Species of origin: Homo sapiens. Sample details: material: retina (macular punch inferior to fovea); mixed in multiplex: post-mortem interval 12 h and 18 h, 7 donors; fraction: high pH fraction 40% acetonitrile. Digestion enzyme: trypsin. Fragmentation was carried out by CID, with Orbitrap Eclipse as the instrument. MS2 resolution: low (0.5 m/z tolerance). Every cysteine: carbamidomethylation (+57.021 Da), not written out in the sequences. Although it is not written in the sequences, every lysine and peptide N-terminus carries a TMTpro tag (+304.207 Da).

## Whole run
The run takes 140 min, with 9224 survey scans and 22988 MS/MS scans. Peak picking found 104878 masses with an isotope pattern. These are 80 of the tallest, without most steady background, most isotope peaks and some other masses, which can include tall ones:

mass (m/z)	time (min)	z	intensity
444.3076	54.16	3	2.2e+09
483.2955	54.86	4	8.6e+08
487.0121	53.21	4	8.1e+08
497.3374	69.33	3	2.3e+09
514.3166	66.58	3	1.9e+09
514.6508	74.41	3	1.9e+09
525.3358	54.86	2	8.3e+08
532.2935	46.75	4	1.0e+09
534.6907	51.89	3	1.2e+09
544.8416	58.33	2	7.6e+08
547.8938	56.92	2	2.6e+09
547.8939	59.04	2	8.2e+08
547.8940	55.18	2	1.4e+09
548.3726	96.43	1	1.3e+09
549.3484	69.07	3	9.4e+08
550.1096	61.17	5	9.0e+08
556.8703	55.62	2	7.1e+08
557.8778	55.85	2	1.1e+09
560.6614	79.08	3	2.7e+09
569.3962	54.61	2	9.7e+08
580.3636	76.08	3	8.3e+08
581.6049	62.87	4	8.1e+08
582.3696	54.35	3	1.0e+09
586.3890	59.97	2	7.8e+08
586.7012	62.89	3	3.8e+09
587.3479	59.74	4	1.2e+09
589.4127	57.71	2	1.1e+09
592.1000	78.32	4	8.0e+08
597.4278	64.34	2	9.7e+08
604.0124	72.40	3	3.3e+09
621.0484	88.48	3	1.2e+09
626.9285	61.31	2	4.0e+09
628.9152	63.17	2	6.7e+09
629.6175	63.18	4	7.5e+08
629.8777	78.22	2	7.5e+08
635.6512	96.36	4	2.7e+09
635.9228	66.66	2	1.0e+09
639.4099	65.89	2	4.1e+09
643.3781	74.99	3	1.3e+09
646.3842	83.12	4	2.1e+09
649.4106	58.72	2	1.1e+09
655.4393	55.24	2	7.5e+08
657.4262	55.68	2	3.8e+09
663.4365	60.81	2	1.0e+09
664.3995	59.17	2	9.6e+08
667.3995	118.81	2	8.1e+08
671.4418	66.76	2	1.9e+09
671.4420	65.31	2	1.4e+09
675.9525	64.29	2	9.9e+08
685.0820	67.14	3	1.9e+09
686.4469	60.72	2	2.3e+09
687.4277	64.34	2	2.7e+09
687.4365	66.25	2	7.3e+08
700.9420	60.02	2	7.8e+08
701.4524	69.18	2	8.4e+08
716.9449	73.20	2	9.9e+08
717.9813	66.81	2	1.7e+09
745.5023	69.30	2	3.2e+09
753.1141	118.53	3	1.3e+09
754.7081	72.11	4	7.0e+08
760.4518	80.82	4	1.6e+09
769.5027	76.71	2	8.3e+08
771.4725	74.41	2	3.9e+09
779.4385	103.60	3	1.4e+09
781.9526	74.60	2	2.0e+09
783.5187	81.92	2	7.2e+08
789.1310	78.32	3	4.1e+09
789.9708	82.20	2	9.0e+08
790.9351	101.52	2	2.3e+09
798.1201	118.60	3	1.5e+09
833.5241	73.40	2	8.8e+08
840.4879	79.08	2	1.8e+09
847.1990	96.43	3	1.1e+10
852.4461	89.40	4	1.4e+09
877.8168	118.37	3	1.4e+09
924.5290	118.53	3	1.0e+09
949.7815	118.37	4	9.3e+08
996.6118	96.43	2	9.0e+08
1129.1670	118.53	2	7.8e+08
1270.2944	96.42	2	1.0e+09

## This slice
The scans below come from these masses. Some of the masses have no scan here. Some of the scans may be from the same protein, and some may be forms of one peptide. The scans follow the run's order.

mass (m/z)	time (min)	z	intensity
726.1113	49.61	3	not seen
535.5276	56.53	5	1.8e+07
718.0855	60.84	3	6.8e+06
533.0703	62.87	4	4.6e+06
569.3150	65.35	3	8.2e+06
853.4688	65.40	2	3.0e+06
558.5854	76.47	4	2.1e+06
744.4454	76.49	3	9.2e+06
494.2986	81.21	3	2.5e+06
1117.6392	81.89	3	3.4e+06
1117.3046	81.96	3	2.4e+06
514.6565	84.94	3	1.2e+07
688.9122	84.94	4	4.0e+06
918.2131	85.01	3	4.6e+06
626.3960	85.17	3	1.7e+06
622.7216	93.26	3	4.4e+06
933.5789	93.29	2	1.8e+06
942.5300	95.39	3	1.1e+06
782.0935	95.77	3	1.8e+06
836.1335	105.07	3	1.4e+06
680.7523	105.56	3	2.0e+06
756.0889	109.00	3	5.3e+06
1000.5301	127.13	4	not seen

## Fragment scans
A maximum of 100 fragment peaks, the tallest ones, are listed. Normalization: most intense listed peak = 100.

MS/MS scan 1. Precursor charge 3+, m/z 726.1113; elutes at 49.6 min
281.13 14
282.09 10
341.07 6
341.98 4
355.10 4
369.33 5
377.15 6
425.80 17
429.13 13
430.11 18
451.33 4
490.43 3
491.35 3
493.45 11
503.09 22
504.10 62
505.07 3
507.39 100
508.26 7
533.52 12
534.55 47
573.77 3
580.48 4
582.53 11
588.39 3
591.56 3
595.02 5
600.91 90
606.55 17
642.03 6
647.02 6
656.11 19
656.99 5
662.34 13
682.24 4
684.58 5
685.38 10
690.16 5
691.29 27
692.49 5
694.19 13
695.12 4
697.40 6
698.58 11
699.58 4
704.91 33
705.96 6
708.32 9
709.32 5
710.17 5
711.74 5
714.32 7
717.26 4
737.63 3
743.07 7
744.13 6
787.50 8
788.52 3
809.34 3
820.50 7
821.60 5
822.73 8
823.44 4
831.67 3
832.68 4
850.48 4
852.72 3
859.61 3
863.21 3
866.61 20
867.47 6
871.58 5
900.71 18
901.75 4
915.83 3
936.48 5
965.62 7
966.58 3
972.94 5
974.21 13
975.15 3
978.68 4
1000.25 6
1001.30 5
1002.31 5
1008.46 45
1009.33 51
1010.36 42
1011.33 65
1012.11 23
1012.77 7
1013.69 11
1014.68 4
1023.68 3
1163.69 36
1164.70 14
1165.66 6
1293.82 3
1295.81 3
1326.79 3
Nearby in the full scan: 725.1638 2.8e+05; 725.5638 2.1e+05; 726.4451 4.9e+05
Labelled peaks: y4 377.15, y5 +K 809.34, y6 +G 866.61, y7 +V 965.62, y9 +PT 1163.69, y9++ 582.53, y10 +Y 1326.79, b1 +K 737.63, b2 +L 850.48, b2++ 425.80, b3 +Y 1013.69, b3++ 507.39, b5++ +PT 606.55, b6++ +V 656.11, b7++ +G 684.58, b8++ +K 900.71, b8+++ 600.91, b10+++ +PS 662.34, b11+++ +S 691.29, a2 822.73, y6 isotope 867.47, y7 isotope 966.58, b3 isotope 1014.68, y9 isotope 1164.70
Proposed peptide: KLYPTVGKPSSS
Probability correct: 0.99
Next best: none found
From: Mitochondrial fission process protein 1 (MTFP1, Q9UDX5)

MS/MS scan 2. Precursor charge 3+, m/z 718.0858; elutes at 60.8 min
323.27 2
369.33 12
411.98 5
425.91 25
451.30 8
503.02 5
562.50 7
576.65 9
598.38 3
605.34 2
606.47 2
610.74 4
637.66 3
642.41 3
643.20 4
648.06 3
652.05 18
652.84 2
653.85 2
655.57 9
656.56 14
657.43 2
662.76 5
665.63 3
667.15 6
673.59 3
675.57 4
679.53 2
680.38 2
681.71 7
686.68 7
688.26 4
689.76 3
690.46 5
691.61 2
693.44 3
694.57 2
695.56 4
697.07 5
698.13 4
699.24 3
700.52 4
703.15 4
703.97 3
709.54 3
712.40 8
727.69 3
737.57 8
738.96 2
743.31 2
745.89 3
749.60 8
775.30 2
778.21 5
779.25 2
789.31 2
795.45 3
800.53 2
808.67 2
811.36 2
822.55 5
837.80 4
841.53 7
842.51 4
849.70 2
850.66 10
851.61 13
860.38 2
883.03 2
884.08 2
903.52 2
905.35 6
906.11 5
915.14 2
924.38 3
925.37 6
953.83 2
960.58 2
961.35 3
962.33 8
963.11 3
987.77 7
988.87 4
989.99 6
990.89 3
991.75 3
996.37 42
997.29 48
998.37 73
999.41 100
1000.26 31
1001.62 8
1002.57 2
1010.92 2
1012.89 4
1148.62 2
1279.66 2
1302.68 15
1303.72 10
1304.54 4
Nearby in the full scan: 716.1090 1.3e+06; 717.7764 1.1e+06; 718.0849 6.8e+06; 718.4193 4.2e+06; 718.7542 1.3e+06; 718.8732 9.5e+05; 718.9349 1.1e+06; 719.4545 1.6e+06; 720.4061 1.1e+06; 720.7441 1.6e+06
Labelled peaks: y1 +K 451.30, y2 +F 598.38, y3 +G 655.57, y5 +EG 841.53, y6 +C 1001.62, y7 +F 1148.62, y9 +PG 1302.68, y9++ 652.05, b1 +K 737.57, b1++ 369.33, b2 +I 850.66, b2++ 425.91, b5++ +PGF 576.65, b6++ +C 656.56, b8++ +EG 749.60, b10++ +GF 851.61, a1 709.54, y5 isotope 842.51, y6 isotope 1002.57, y9 isotope 1303.72
Proposed peptide: KIPGFCEGGFK
Probability correct: 0.99
Next best: none found
From: Serine incorporator 3 (SERINC3, Q13530)

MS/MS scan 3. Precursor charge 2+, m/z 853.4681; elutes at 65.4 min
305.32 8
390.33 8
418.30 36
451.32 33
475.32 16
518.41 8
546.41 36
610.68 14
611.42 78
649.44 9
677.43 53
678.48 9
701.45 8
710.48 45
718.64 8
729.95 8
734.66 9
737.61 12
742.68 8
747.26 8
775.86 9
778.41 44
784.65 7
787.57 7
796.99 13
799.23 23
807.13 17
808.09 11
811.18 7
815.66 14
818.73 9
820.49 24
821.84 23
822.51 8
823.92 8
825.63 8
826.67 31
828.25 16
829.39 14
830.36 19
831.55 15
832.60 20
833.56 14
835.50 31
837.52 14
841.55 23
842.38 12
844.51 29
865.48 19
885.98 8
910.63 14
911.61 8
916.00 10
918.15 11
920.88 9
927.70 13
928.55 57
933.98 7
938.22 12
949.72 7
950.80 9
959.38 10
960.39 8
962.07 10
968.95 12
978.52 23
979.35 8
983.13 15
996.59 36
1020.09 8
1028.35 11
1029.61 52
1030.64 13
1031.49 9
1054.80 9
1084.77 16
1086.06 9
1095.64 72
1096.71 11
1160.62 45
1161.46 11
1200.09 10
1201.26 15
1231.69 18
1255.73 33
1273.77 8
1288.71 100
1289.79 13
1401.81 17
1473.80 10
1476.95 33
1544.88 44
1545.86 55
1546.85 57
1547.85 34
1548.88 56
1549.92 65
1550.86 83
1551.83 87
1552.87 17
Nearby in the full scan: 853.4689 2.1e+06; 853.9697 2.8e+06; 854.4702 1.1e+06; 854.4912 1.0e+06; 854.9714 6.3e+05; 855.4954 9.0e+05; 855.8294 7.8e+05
Labelled peaks: y1 +K 451.32, y2 +C 611.42, y3 +V 710.48, y4 +M 841.55, y5 +S 928.55, y6 +T 1029.61, y7 +M 1160.62, y8 +A 1231.69, y9 +G 1288.71, b1 +L 418.30, b2 +G 475.32, b3 +A 546.41, b4 +M 677.43, b5 +T 778.41, b6 +S 865.48, b7 +M 996.59, b8 +V 1095.64, b9 +C 1255.73, b7-H2O 978.52, a1 390.33, a3 518.41, a4 649.44, a6 837.52, precursor-H2O++ 844.51, b4 isotope 678.48, y4 isotope 842.38, b7-H2O isotope 979.35, y6 isotope 1030.64, b8 isotope 1096.71, y7 isotope 1161.46, y9 isotope 1289.79
Proposed peptide: LGAMTSMVCK
Probability correct: 0.99
Next best: none found
From: Ribokinase (RBKS, Q9H477)

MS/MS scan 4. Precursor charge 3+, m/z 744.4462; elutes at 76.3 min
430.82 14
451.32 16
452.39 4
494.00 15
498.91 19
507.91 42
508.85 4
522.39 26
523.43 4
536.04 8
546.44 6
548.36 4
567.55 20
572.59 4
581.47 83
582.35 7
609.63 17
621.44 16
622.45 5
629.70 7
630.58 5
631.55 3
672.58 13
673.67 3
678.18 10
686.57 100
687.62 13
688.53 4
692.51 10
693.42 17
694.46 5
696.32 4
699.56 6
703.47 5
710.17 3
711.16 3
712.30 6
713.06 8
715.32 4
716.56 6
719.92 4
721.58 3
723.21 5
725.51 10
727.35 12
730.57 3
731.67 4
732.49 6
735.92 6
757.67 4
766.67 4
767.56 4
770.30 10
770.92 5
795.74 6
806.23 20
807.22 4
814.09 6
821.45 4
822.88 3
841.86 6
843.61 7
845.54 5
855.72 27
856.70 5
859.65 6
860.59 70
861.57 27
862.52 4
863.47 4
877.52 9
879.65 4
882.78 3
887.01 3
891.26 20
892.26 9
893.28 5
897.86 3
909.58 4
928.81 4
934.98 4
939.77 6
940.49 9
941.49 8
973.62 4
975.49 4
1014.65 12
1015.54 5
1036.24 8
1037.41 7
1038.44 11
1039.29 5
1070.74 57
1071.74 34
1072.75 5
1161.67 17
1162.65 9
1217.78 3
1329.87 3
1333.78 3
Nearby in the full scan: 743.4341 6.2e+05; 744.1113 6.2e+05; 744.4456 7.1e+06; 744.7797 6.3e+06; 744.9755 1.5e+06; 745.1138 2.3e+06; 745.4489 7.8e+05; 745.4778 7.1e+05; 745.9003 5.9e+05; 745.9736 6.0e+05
Labelled peaks: y1 +K 451.32, y2 +A 522.39, y3 +V 621.44, y4 +A 692.51, y6 +PA 860.59, y6++ 430.82, y7 +L 973.62, y8 +P 1070.74, y8++ 536.04, y9 +F 1217.78, y9++ 609.63, y10++ +H 678.18, y11++ +S 721.58, b3 +AGI 546.44, b4 +F 693.42, b6 +PS 877.52, b7 +H 1014.65, b7++ 507.91, b8 +F 1161.67, b8++ 581.47, b10++ +PL 686.57, b13++ +PAA 806.23, b14++ +V 855.72, y12++ or b12++ 770.30, b15++ or y14-H2O++ 891.26, y1 isotope 452.39, y2 isotope 523.43, y3 isotope 622.45, b4 isotope 694.46, y6 isotope 861.57, b7 isotope 1015.54, y8 isotope 1071.74, b8 isotope 1162.65
Proposed peptide: AGIFPSHFPLPAAVAK
Probability correct: 0.99
Next best: none found
From: Ankyrin-2 (ANK2, Q01484)

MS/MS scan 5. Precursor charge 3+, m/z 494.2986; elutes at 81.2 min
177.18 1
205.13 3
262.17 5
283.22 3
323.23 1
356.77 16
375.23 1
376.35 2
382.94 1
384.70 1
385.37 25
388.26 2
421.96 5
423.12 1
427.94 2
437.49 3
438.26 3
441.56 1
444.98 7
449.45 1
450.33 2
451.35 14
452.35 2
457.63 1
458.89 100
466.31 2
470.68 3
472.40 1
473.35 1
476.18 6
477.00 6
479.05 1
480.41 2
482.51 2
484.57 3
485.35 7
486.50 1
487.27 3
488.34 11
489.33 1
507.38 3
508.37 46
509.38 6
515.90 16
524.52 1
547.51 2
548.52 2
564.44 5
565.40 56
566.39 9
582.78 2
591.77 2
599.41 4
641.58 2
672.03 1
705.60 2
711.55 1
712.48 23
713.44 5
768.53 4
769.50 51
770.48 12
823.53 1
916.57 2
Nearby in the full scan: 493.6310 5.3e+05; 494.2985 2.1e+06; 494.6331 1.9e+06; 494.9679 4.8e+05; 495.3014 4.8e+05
Labelled peaks: y1 +K 451.35, y2 +N 565.40, y2++ 283.22, y3 +F 712.48, y3++ 356.77, b4 769.50, b4++ 385.37, b5 +F 916.57, b5++ 458.89, b4-H2O++ 376.35, precursor-H2O+++ 488.34, y2 isotope 566.39, y3 isotope 713.44, b4 isotope 770.48
Proposed peptide: FGFIFNK
Probability correct: 0.70
Next best: FFIGFGGK (0.10)
More than one peptide fits the precursor and some of the fragments.

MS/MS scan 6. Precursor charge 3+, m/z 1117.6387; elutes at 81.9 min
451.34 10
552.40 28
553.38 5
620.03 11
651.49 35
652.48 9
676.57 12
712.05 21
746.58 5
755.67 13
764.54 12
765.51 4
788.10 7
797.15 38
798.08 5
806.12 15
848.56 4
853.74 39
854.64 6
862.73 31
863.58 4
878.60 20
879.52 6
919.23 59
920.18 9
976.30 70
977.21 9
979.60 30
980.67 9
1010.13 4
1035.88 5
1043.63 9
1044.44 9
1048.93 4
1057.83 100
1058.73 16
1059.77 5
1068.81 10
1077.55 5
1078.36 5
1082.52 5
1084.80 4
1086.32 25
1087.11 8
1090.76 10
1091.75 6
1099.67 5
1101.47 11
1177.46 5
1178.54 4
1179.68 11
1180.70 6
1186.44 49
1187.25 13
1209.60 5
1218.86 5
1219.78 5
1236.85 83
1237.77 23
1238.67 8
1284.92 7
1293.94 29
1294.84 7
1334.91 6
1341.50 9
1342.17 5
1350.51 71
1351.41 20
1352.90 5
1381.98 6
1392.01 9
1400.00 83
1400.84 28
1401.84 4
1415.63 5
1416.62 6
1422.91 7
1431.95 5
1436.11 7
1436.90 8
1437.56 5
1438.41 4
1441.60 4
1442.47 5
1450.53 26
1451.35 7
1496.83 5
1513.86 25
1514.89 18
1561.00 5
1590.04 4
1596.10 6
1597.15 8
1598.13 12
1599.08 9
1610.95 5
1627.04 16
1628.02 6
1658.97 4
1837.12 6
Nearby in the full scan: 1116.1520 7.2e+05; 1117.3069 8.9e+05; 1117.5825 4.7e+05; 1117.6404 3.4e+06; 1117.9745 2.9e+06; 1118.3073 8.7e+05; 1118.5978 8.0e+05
Labelled peaks: y1 +K 451.34, y2 +T 552.40, y3 +V 651.49, y4 +I 764.54, y5 +N 878.60, y6 +T 979.60, y8 +AE 1179.68, y11 +NYG 1513.86, y12 +L 1627.04, b5++ 620.03, b6++ +I 676.57, b7 +A 1422.91, b7++ 712.05, b8++ +S 755.67, b9 +T 1610.95, b9++ 806.12, b10++ +L 862.73, b11 +L 1837.12, b11++ 919.23, b12++ +N 976.30, b13++ +Y 1057.83, b14++ +G 1086.32, b18++ 1293.94, b19++ +I 1350.51, b20++ +V 1400.00, b21++ +T 1450.53, y4-H2O 746.58, y7-H2O 1090.76, y9-NH3 1219.78, y11-NH3 1496.83, b6-NH3 1334.91, b19-H2O++ 1341.50, b16++ or y19++ 1186.44, b17++ or y9 1236.85, y2 isotope 553.38, y3 isotope 652.48, y4 isotope 765.51, y5 isotope 879.52, y6 isotope 980.67, y8 isotope 1180.70, y11 isotope 1514.89, y12 isotope 1628.02
Proposed peptide: KNQMQIASTLLNYGAETNIVTK at M+1
Probability correct: 0.95
Next best: none found
From: Ankyrin-2 (ANK2, Q01484)

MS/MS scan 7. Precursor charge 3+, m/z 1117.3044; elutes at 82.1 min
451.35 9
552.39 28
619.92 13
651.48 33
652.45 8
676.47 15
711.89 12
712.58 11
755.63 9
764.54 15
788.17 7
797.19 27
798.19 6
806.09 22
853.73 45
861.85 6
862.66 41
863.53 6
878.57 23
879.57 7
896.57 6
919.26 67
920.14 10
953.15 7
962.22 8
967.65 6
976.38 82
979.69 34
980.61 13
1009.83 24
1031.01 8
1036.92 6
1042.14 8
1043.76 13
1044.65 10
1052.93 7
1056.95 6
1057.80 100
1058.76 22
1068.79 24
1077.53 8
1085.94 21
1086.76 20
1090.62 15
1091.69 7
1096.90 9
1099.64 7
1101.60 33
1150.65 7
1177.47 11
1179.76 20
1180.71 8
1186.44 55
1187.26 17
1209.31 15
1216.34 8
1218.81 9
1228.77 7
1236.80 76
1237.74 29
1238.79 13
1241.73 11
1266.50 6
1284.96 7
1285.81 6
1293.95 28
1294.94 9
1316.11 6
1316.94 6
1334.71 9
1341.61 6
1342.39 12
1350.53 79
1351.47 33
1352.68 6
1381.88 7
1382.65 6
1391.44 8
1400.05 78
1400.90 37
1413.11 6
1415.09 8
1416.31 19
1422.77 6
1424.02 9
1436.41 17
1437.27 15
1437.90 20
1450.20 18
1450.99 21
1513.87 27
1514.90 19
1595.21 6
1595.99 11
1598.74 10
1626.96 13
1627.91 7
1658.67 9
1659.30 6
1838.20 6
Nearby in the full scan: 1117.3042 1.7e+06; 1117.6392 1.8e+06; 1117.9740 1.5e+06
Labelled peaks: y1 +K 451.35, y2 +T 552.39, y3 +V 651.48, y4 +I 764.54, y5 +N 878.57, y8 +AET 1179.76, y9 +G 1236.80, y11 +NY 1513.87, y12 +L 1626.96, b5++ 619.92, b6++ +I 676.47, b7 +A 1422.77, b7++ 711.89, b8++ +S 755.63, b9++ +T 806.09, b10++ +L 862.66, b11++ +L 919.26, b12++ +N 976.38, b13++ +Y 1057.80, b18++ 1293.95, b19++ +I 1350.53, b20++ +V 1400.05, b21++ +T 1450.20, y7-H2O 1090.62, y9-H2O 1218.81, y10-H2O 1381.88, y6 or b3 979.69, y19++ or b16++ 1186.44, y3 isotope 652.45, y5 isotope 879.57, y8 isotope 1180.71, y9 isotope 1237.74, y11 isotope 1514.90, y12 isotope 1627.91
Proposed peptide: KNQMQIASTLLNYGAETNIVTK
Probability correct: 0.99
Next best: none found
From: Ankyrin-2 (ANK2, Q01484)

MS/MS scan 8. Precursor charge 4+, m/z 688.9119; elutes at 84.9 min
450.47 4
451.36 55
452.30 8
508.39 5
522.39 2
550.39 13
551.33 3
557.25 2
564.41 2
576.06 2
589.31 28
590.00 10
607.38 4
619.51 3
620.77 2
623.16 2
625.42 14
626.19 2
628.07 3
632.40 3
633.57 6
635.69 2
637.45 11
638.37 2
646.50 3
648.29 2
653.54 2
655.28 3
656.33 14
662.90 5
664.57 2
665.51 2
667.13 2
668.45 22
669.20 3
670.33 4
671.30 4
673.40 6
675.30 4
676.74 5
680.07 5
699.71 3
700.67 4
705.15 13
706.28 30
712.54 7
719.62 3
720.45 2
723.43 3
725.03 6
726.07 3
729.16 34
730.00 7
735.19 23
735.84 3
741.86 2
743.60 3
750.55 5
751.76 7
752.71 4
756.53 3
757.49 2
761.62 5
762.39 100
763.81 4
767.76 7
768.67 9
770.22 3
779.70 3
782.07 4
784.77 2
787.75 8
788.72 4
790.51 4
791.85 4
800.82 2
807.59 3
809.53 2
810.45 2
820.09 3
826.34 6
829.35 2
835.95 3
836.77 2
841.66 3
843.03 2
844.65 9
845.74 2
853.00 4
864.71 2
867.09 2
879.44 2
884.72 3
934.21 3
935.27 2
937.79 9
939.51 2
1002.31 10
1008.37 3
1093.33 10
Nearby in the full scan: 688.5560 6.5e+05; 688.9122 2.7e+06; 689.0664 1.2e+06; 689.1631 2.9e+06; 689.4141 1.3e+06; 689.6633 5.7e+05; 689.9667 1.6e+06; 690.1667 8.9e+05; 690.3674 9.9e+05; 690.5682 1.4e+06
Labelled peaks: y1 +K 451.36, y2 +V 550.39, y3 +S 637.45, y4 +L 750.55, b3 +MPV 632.40, b5++ +IK 589.31, b9++ 787.75, b10++ +N 844.65, b11++ +W 937.79, b12++ +E 1002.31, b14-H2O++ 1093.33, y1 isotope 452.30, y2 isotope 551.33, y3 isotope 638.37
Proposed peptide: MPVIKPDIANWELSVK
Probability correct: 0.99
Next best: none found
From: Propionyl-CoA carboxylase alpha chain, mitochondrial (PCCA, P05165)

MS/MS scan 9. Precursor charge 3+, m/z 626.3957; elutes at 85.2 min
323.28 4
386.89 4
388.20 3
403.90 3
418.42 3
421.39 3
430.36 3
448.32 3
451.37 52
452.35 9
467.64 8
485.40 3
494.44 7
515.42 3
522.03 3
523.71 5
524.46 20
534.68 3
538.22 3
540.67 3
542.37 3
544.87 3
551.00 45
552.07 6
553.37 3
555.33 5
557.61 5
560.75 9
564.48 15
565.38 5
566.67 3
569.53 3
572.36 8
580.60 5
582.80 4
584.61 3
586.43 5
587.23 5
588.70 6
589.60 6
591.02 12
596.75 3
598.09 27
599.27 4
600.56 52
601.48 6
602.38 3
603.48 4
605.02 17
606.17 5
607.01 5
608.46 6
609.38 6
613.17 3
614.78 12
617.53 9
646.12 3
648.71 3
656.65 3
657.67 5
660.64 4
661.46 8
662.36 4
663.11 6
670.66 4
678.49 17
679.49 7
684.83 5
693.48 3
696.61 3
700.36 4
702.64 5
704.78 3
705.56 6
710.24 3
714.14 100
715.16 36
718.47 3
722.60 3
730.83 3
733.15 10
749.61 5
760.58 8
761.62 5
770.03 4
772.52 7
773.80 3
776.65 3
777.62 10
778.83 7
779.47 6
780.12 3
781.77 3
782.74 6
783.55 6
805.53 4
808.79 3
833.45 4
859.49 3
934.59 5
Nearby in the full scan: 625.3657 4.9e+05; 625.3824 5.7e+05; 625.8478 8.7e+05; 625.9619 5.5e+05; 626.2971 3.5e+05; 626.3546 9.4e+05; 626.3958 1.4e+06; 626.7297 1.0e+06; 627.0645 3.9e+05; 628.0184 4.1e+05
Labelled peaks: y1 +K 451.37, y2 +L 564.48, y3 +N 678.49, y4 +V 777.62, b1 +L 418.42, b2 +P 515.42, b5 +SAV 772.52, b6 +S 859.49, b8++ +QL 551.00, b9++ +V 600.56, b11++ +NL 714.14, y3-NH3 661.46, y4-NH3 760.58, y1 isotope 452.35, y2 isotope 565.38, y3-NH3 isotope 662.36, y3 isotope 679.49, y4-NH3 isotope 761.62
Proposed peptide: LPSAVSQLVNLK
Probability correct: 0.90
Next best: none found
From: Volume-regulated anion channel subunit LRRC8B (LRRC8B, Q6P9F7)

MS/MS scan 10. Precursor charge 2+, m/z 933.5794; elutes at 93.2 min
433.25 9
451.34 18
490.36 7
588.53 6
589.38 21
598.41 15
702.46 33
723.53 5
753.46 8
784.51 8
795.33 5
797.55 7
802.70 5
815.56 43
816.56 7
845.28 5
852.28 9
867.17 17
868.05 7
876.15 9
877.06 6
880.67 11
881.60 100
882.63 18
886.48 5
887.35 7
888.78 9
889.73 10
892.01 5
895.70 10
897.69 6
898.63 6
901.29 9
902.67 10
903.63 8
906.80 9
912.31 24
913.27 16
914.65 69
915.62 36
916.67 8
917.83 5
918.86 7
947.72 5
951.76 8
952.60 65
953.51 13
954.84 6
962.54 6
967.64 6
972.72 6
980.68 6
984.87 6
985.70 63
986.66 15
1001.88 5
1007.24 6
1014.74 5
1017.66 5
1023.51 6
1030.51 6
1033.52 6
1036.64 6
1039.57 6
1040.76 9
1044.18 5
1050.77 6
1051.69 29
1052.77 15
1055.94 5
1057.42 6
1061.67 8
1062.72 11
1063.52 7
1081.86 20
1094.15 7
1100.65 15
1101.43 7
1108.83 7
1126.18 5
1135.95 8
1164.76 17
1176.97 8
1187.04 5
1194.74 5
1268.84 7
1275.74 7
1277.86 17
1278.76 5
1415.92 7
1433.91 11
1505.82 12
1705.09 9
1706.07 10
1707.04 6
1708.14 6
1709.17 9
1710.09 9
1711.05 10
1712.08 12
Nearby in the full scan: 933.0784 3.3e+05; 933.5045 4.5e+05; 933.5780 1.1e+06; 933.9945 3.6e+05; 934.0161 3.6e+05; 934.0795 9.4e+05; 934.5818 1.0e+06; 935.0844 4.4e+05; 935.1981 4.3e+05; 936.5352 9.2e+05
Labelled peaks: y1 +K 451.34, y2 +F 598.41, y3 +W 784.51, y4 +P 881.60, y5 +A 952.60, y6 +V 1051.69, y7 +L 1164.76, y8 +L 1277.86, y10 +GV 1433.91, b1 +Q 433.25, b2 +G 490.36, b3 +V 589.38, b4 +L 702.46, b5 +L 815.56, b6 +V 914.65, b7 +A 985.70, b9 +PW 1268.84, b10 +F 1415.92, b5-H2O 797.55, b6-NH3 897.69, b7-H2O 967.64, b5 isotope 816.56, y4 isotope 882.63, b6 isotope 915.62, y5 isotope 953.51, b7 isotope 986.66, y6 isotope 1052.77, y8 isotope 1278.76
Proposed peptide: QGVLLVAPWFK
Probability correct: 0.99
Next best: none found
From: Solute carrier family 23 member 2 (SLC23A2, Q9UGH3)

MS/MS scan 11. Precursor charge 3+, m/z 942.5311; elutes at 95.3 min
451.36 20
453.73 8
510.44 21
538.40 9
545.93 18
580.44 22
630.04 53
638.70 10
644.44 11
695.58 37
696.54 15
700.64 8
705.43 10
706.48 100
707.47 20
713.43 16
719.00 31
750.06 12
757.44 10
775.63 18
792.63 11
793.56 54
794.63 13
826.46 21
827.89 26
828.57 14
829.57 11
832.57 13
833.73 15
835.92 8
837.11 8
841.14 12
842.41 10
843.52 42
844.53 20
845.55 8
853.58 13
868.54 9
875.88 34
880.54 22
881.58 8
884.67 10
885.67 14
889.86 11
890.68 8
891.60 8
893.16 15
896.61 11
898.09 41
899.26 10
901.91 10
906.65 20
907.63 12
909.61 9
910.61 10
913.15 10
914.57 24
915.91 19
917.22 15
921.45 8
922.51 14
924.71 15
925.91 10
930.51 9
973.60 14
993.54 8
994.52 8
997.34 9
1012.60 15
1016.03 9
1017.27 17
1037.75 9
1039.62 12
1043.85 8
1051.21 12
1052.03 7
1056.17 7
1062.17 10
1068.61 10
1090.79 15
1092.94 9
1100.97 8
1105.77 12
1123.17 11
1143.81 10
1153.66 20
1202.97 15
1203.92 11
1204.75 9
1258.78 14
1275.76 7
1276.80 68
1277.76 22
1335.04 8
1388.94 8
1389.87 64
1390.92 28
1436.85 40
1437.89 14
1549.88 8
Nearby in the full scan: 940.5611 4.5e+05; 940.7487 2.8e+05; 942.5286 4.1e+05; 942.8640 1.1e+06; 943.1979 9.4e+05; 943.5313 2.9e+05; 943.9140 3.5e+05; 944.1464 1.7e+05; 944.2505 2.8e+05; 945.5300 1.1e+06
Labelled peaks: y1 +K 451.36, y2 +S 538.40, y4 +PA 706.48, y5 +S 793.56, y6 +S 880.54, y7 +L 993.54, y8 +C 1153.66, y11 +PSV 1436.85, y11++ 719.00, y12 +L 1549.88, y12++ 775.63, y14++ +SV 868.54, b5 906.65, b9 1276.80, b10 +L 1389.87, b10++ 695.58, b13++ +PSV 837.11, b14++ +C 917.22, b15++ +L 973.60, b16++ +S 1017.27, b9-H2O 1258.78, y4 isotope 707.47, y5 isotope 794.63, y6 isotope 881.58, b5 isotope 907.63, b9 isotope 1277.76, b10 isotope 1390.92, y11 isotope 1437.89
Proposed peptide: NPYLNLASVLPSVCLSSPASK
Probability correct: 0.99
Next best: none found
From: Ribonucleoprotein PTB-binding 2 (RAVER2, Q9HCJ3)

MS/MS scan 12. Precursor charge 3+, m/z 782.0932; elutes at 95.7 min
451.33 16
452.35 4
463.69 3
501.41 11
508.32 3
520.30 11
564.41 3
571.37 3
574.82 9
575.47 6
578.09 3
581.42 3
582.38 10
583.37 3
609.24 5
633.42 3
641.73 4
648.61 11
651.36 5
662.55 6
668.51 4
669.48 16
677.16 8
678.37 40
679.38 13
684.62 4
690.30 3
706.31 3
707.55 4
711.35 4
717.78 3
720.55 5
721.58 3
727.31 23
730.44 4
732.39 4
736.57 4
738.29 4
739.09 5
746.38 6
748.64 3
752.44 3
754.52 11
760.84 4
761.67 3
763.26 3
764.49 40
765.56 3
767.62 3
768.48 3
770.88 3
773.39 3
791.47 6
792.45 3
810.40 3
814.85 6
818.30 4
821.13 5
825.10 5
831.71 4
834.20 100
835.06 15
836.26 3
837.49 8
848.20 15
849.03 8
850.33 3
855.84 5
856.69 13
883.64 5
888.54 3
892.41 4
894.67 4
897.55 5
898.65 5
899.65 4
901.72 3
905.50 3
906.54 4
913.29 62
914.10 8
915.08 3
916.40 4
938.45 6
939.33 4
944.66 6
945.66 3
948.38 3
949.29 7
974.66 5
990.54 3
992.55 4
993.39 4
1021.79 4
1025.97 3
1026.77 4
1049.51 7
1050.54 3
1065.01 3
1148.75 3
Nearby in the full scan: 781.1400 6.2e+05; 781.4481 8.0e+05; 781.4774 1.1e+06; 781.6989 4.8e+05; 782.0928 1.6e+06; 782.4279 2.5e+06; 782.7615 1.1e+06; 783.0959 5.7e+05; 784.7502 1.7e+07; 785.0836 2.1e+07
Labelled peaks: y5 678.37, y6 +L 791.47, y7 +N 905.50, y8 +S 992.55, y9 +G 1049.51, b4 730.44, b6 +TI 944.66, b7++ +G 501.41, b8 +F 1148.75, b9++ +F 648.61, b10++ +G 677.16, b13++ +SNL 834.20, y5 isotope 679.38, y6 isotope 792.45, b6 isotope 945.66, y9 isotope 1050.54
Proposed peptide: AIIQTIGFFGSNLPDYQR
Probability correct: 0.90
Next best: none found
From: Protein EFR3 homolog A (EFR3A, Q14156)

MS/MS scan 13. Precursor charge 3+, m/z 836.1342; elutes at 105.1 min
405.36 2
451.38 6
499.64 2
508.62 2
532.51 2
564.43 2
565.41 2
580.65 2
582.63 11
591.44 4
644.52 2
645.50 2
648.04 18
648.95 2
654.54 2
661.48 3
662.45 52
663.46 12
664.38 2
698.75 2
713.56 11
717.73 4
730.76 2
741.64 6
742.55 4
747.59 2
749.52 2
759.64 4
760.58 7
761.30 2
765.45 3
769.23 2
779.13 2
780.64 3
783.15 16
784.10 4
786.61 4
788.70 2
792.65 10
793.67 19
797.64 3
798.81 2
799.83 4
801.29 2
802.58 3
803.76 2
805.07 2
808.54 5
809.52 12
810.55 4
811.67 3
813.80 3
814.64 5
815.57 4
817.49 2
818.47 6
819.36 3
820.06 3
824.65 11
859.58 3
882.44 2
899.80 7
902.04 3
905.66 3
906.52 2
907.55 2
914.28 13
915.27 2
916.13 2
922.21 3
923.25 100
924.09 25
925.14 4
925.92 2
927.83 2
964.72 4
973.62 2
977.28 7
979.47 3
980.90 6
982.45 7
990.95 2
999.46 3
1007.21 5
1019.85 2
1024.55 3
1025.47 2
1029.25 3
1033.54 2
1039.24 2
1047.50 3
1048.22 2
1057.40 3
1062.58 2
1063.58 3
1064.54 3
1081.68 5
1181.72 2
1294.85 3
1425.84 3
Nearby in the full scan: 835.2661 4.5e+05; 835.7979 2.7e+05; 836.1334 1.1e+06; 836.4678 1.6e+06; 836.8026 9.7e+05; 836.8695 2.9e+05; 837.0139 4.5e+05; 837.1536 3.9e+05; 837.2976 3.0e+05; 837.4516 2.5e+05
Labelled peaks: y1 +K 451.38, y2 +N 565.41, y3 +P 662.45, y4 +F 809.52, y6 +TN 1024.55, y7 +G 1081.68, b4 759.64, b8 1181.72, b9 +L 1294.85, b9++ 648.04, b10 +M 1425.84, b10++ 713.56, b12++ +GT 792.65, b14++ +NF 923.25, y7-H2O 1063.58, b8-H2O++ 582.63, b14-H2O++ 914.28, y4 isotope 810.55, y6 isotope 1025.47
Proposed peptide: ILDLSSTFLMGTNFPNK
Probability correct: 0.99
Next best: none found
From: Mitochondrial intermediate peptidase (MIPEP, Q99797)

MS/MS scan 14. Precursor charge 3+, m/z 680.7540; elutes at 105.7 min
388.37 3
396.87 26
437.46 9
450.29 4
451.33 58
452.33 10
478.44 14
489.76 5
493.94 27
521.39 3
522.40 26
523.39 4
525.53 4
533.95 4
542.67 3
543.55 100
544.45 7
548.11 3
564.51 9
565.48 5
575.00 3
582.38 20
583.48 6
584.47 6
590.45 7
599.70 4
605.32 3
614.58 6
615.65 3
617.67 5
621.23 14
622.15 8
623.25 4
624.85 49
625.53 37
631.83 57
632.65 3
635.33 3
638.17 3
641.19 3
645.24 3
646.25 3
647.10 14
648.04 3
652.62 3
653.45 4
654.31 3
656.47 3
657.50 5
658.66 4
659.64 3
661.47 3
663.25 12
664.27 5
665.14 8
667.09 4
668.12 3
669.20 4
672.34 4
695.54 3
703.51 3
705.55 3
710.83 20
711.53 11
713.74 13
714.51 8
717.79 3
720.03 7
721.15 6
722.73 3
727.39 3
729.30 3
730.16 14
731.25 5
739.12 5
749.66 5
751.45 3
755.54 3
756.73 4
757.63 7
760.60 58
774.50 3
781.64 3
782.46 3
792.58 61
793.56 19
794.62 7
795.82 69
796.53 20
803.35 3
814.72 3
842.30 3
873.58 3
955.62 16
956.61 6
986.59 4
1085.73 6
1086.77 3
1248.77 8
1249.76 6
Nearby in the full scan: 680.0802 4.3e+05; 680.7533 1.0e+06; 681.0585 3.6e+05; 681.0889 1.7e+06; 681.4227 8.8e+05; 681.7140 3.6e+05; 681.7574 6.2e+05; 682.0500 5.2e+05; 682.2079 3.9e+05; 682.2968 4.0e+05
Labelled peaks: y1 +K 451.33, y2 +M 582.38, y3 +L 695.54, y4 +P 792.58, y4++ 396.87, y5 +Y 955.62, y5++ 478.44, b4 703.51, b6 +VA 873.58, b6++ 437.46, b7 +I 986.59, b7++ 493.94, b8 +V 1085.73, b8++ 543.55, b9 +Y 1248.77, b9++ 624.85, b11++ +PL 730.16, b12++ +M 795.82, y2-H2O 564.51, y1 isotope 452.33, y2 isotope 583.48, y4 isotope 793.56, y5 isotope 956.61, b8 isotope 1086.77, b9 isotope 1249.76
Proposed peptide: VDLAVAIVYPLMK
Probability correct: 0.99
Next best: none found
From: Tuftelin-interacting protein 11 (TFIP11, Q9UBB9)

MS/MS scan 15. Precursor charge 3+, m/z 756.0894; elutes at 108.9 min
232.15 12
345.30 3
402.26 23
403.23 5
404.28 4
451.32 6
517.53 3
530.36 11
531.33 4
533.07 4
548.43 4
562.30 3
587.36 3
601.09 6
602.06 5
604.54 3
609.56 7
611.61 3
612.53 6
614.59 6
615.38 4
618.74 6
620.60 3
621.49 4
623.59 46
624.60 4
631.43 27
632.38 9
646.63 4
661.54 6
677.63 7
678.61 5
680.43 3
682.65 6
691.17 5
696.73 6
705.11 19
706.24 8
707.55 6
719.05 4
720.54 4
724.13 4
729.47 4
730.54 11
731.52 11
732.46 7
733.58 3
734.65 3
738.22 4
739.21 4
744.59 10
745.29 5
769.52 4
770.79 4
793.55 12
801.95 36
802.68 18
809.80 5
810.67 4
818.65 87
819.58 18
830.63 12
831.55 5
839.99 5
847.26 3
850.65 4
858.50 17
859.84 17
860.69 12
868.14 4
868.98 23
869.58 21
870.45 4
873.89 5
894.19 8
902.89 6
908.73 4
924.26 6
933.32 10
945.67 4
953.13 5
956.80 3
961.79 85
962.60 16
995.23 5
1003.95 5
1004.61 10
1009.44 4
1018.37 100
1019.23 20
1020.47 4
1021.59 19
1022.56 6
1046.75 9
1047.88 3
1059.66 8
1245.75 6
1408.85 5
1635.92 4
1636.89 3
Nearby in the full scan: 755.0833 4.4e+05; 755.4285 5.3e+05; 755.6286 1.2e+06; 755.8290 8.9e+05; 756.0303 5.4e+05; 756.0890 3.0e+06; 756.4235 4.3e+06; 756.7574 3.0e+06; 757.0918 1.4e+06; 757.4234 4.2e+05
Labelled peaks: y2 +GR 232.15, y3 +I 345.30, y4 +G 402.26, y5 +Q 530.36, y6 +T 631.43, y7 +V 730.54, y8 +Q 858.50, y9 +Y 1021.59, y10++ +W 604.54, y11++ +N 661.54, y12++ +D 719.05, b2 +VL 517.53, b5 +TLV 830.63, b6 +D 945.67, b7 +N 1059.66, b8 +W 1245.75, b8++ 623.59, b9 +Y 1408.85, b9++ 705.11, b11 +QV 1635.92, b11++ 818.65, b12++ +T 868.98, b13++ +Q 933.32, b14++ +G 961.79, b15++ +I 1018.37, b16++ +G 1046.75, y9-NH3 1004.61, a5 802.68, y4 isotope 403.23, y5 isotope 531.33, y6 isotope 632.38, b5 isotope 831.55, y9 isotope 1022.56, b11 isotope 1636.89
Proposed peptide: VLTLVDNWYQVTQGIGR
Probability correct: 0.99
Next best: none found
From: Apolipoprotein L2 (APOL2, Q9BQE5)

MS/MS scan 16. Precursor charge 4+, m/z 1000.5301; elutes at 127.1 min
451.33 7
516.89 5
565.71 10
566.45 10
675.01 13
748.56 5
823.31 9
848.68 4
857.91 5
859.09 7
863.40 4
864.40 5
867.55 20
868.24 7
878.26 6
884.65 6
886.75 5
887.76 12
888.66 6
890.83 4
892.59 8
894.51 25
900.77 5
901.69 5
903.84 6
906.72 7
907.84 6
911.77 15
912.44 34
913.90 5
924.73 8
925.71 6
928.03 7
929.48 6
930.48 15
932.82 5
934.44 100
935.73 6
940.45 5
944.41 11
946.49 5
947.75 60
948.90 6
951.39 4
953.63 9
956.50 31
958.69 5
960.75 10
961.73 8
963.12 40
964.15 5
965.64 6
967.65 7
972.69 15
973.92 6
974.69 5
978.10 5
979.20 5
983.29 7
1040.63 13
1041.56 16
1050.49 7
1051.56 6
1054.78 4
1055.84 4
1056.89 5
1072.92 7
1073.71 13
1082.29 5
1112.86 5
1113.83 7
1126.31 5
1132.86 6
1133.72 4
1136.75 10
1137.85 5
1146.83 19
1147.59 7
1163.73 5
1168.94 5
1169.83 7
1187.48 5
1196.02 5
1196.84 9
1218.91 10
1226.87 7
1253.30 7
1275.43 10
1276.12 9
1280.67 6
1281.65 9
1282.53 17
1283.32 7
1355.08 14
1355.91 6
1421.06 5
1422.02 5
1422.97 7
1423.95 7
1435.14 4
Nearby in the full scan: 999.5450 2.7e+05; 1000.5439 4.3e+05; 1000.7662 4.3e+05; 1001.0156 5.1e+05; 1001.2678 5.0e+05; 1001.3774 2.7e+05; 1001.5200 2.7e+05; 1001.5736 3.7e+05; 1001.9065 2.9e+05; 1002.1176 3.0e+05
Labelled peaks: nothing assigned
Proposed peptide: no confident match

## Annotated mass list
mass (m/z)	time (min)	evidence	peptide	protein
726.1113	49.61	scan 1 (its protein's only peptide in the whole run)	KLYPTVGKPSSS	MTFP1 (rests on one peptide)
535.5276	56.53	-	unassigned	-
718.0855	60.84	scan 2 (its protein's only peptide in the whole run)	KIPGFCEGGFK	SERINC3 (rests on one peptide)
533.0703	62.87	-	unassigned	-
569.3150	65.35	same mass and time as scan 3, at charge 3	LGAMTSMVCK	RBKS
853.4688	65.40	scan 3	LGAMTSMVCK	RBKS
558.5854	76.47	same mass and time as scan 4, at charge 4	AGIFPSHFPLPAAVAK	ANK2
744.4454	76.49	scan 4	AGIFPSHFPLPAAVAK	ANK2
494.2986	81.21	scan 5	FGFIFNK (uncertain)	-
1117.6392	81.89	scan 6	KNQMQIASTLLNYGAETNIVTK at M+1	ANK2
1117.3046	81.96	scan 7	KNQMQIASTLLNYGAETNIVTK	ANK2
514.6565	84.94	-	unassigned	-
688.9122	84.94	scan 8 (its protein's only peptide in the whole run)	MPVIKPDIANWELSVK	PCCA (rests on one peptide)
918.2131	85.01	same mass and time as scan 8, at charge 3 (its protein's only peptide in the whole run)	MPVIKPDIANWELSVK	PCCA (rests on one peptide)
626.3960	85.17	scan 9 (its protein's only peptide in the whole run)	LPSAVSQLVNLK	LRRC8B (rests on one peptide)
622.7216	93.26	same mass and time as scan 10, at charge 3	QGVLLVAPWFK	SLC23A2
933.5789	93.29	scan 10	QGVLLVAPWFK	SLC23A2
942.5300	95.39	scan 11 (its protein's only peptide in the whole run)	NPYLNLASVLPSVCLSSPASK	RAVER2 (rests on one peptide)
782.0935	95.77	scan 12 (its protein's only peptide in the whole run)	AIIQTIGFFGSNLPDYQR	EFR3A (rests on one peptide)
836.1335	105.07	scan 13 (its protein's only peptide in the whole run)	ILDLSSTFLMGTNFPNK	MIPEP (rests on one peptide)
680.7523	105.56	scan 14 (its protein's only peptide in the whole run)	VDLAVAIVYPLMK	TFIP11 (rests on one peptide)
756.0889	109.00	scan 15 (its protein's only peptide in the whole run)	VLTLVDNWYQVTQGIGR	APOL2 (rests on one peptide)
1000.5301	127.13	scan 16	unassigned	-

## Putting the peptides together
- Scans 4, 6 and 7: 2 peptides of Ankyrin-2 (ANK2, Q01484). These scans cover residues 639-660 and 2480-2495 of its 3957 residues.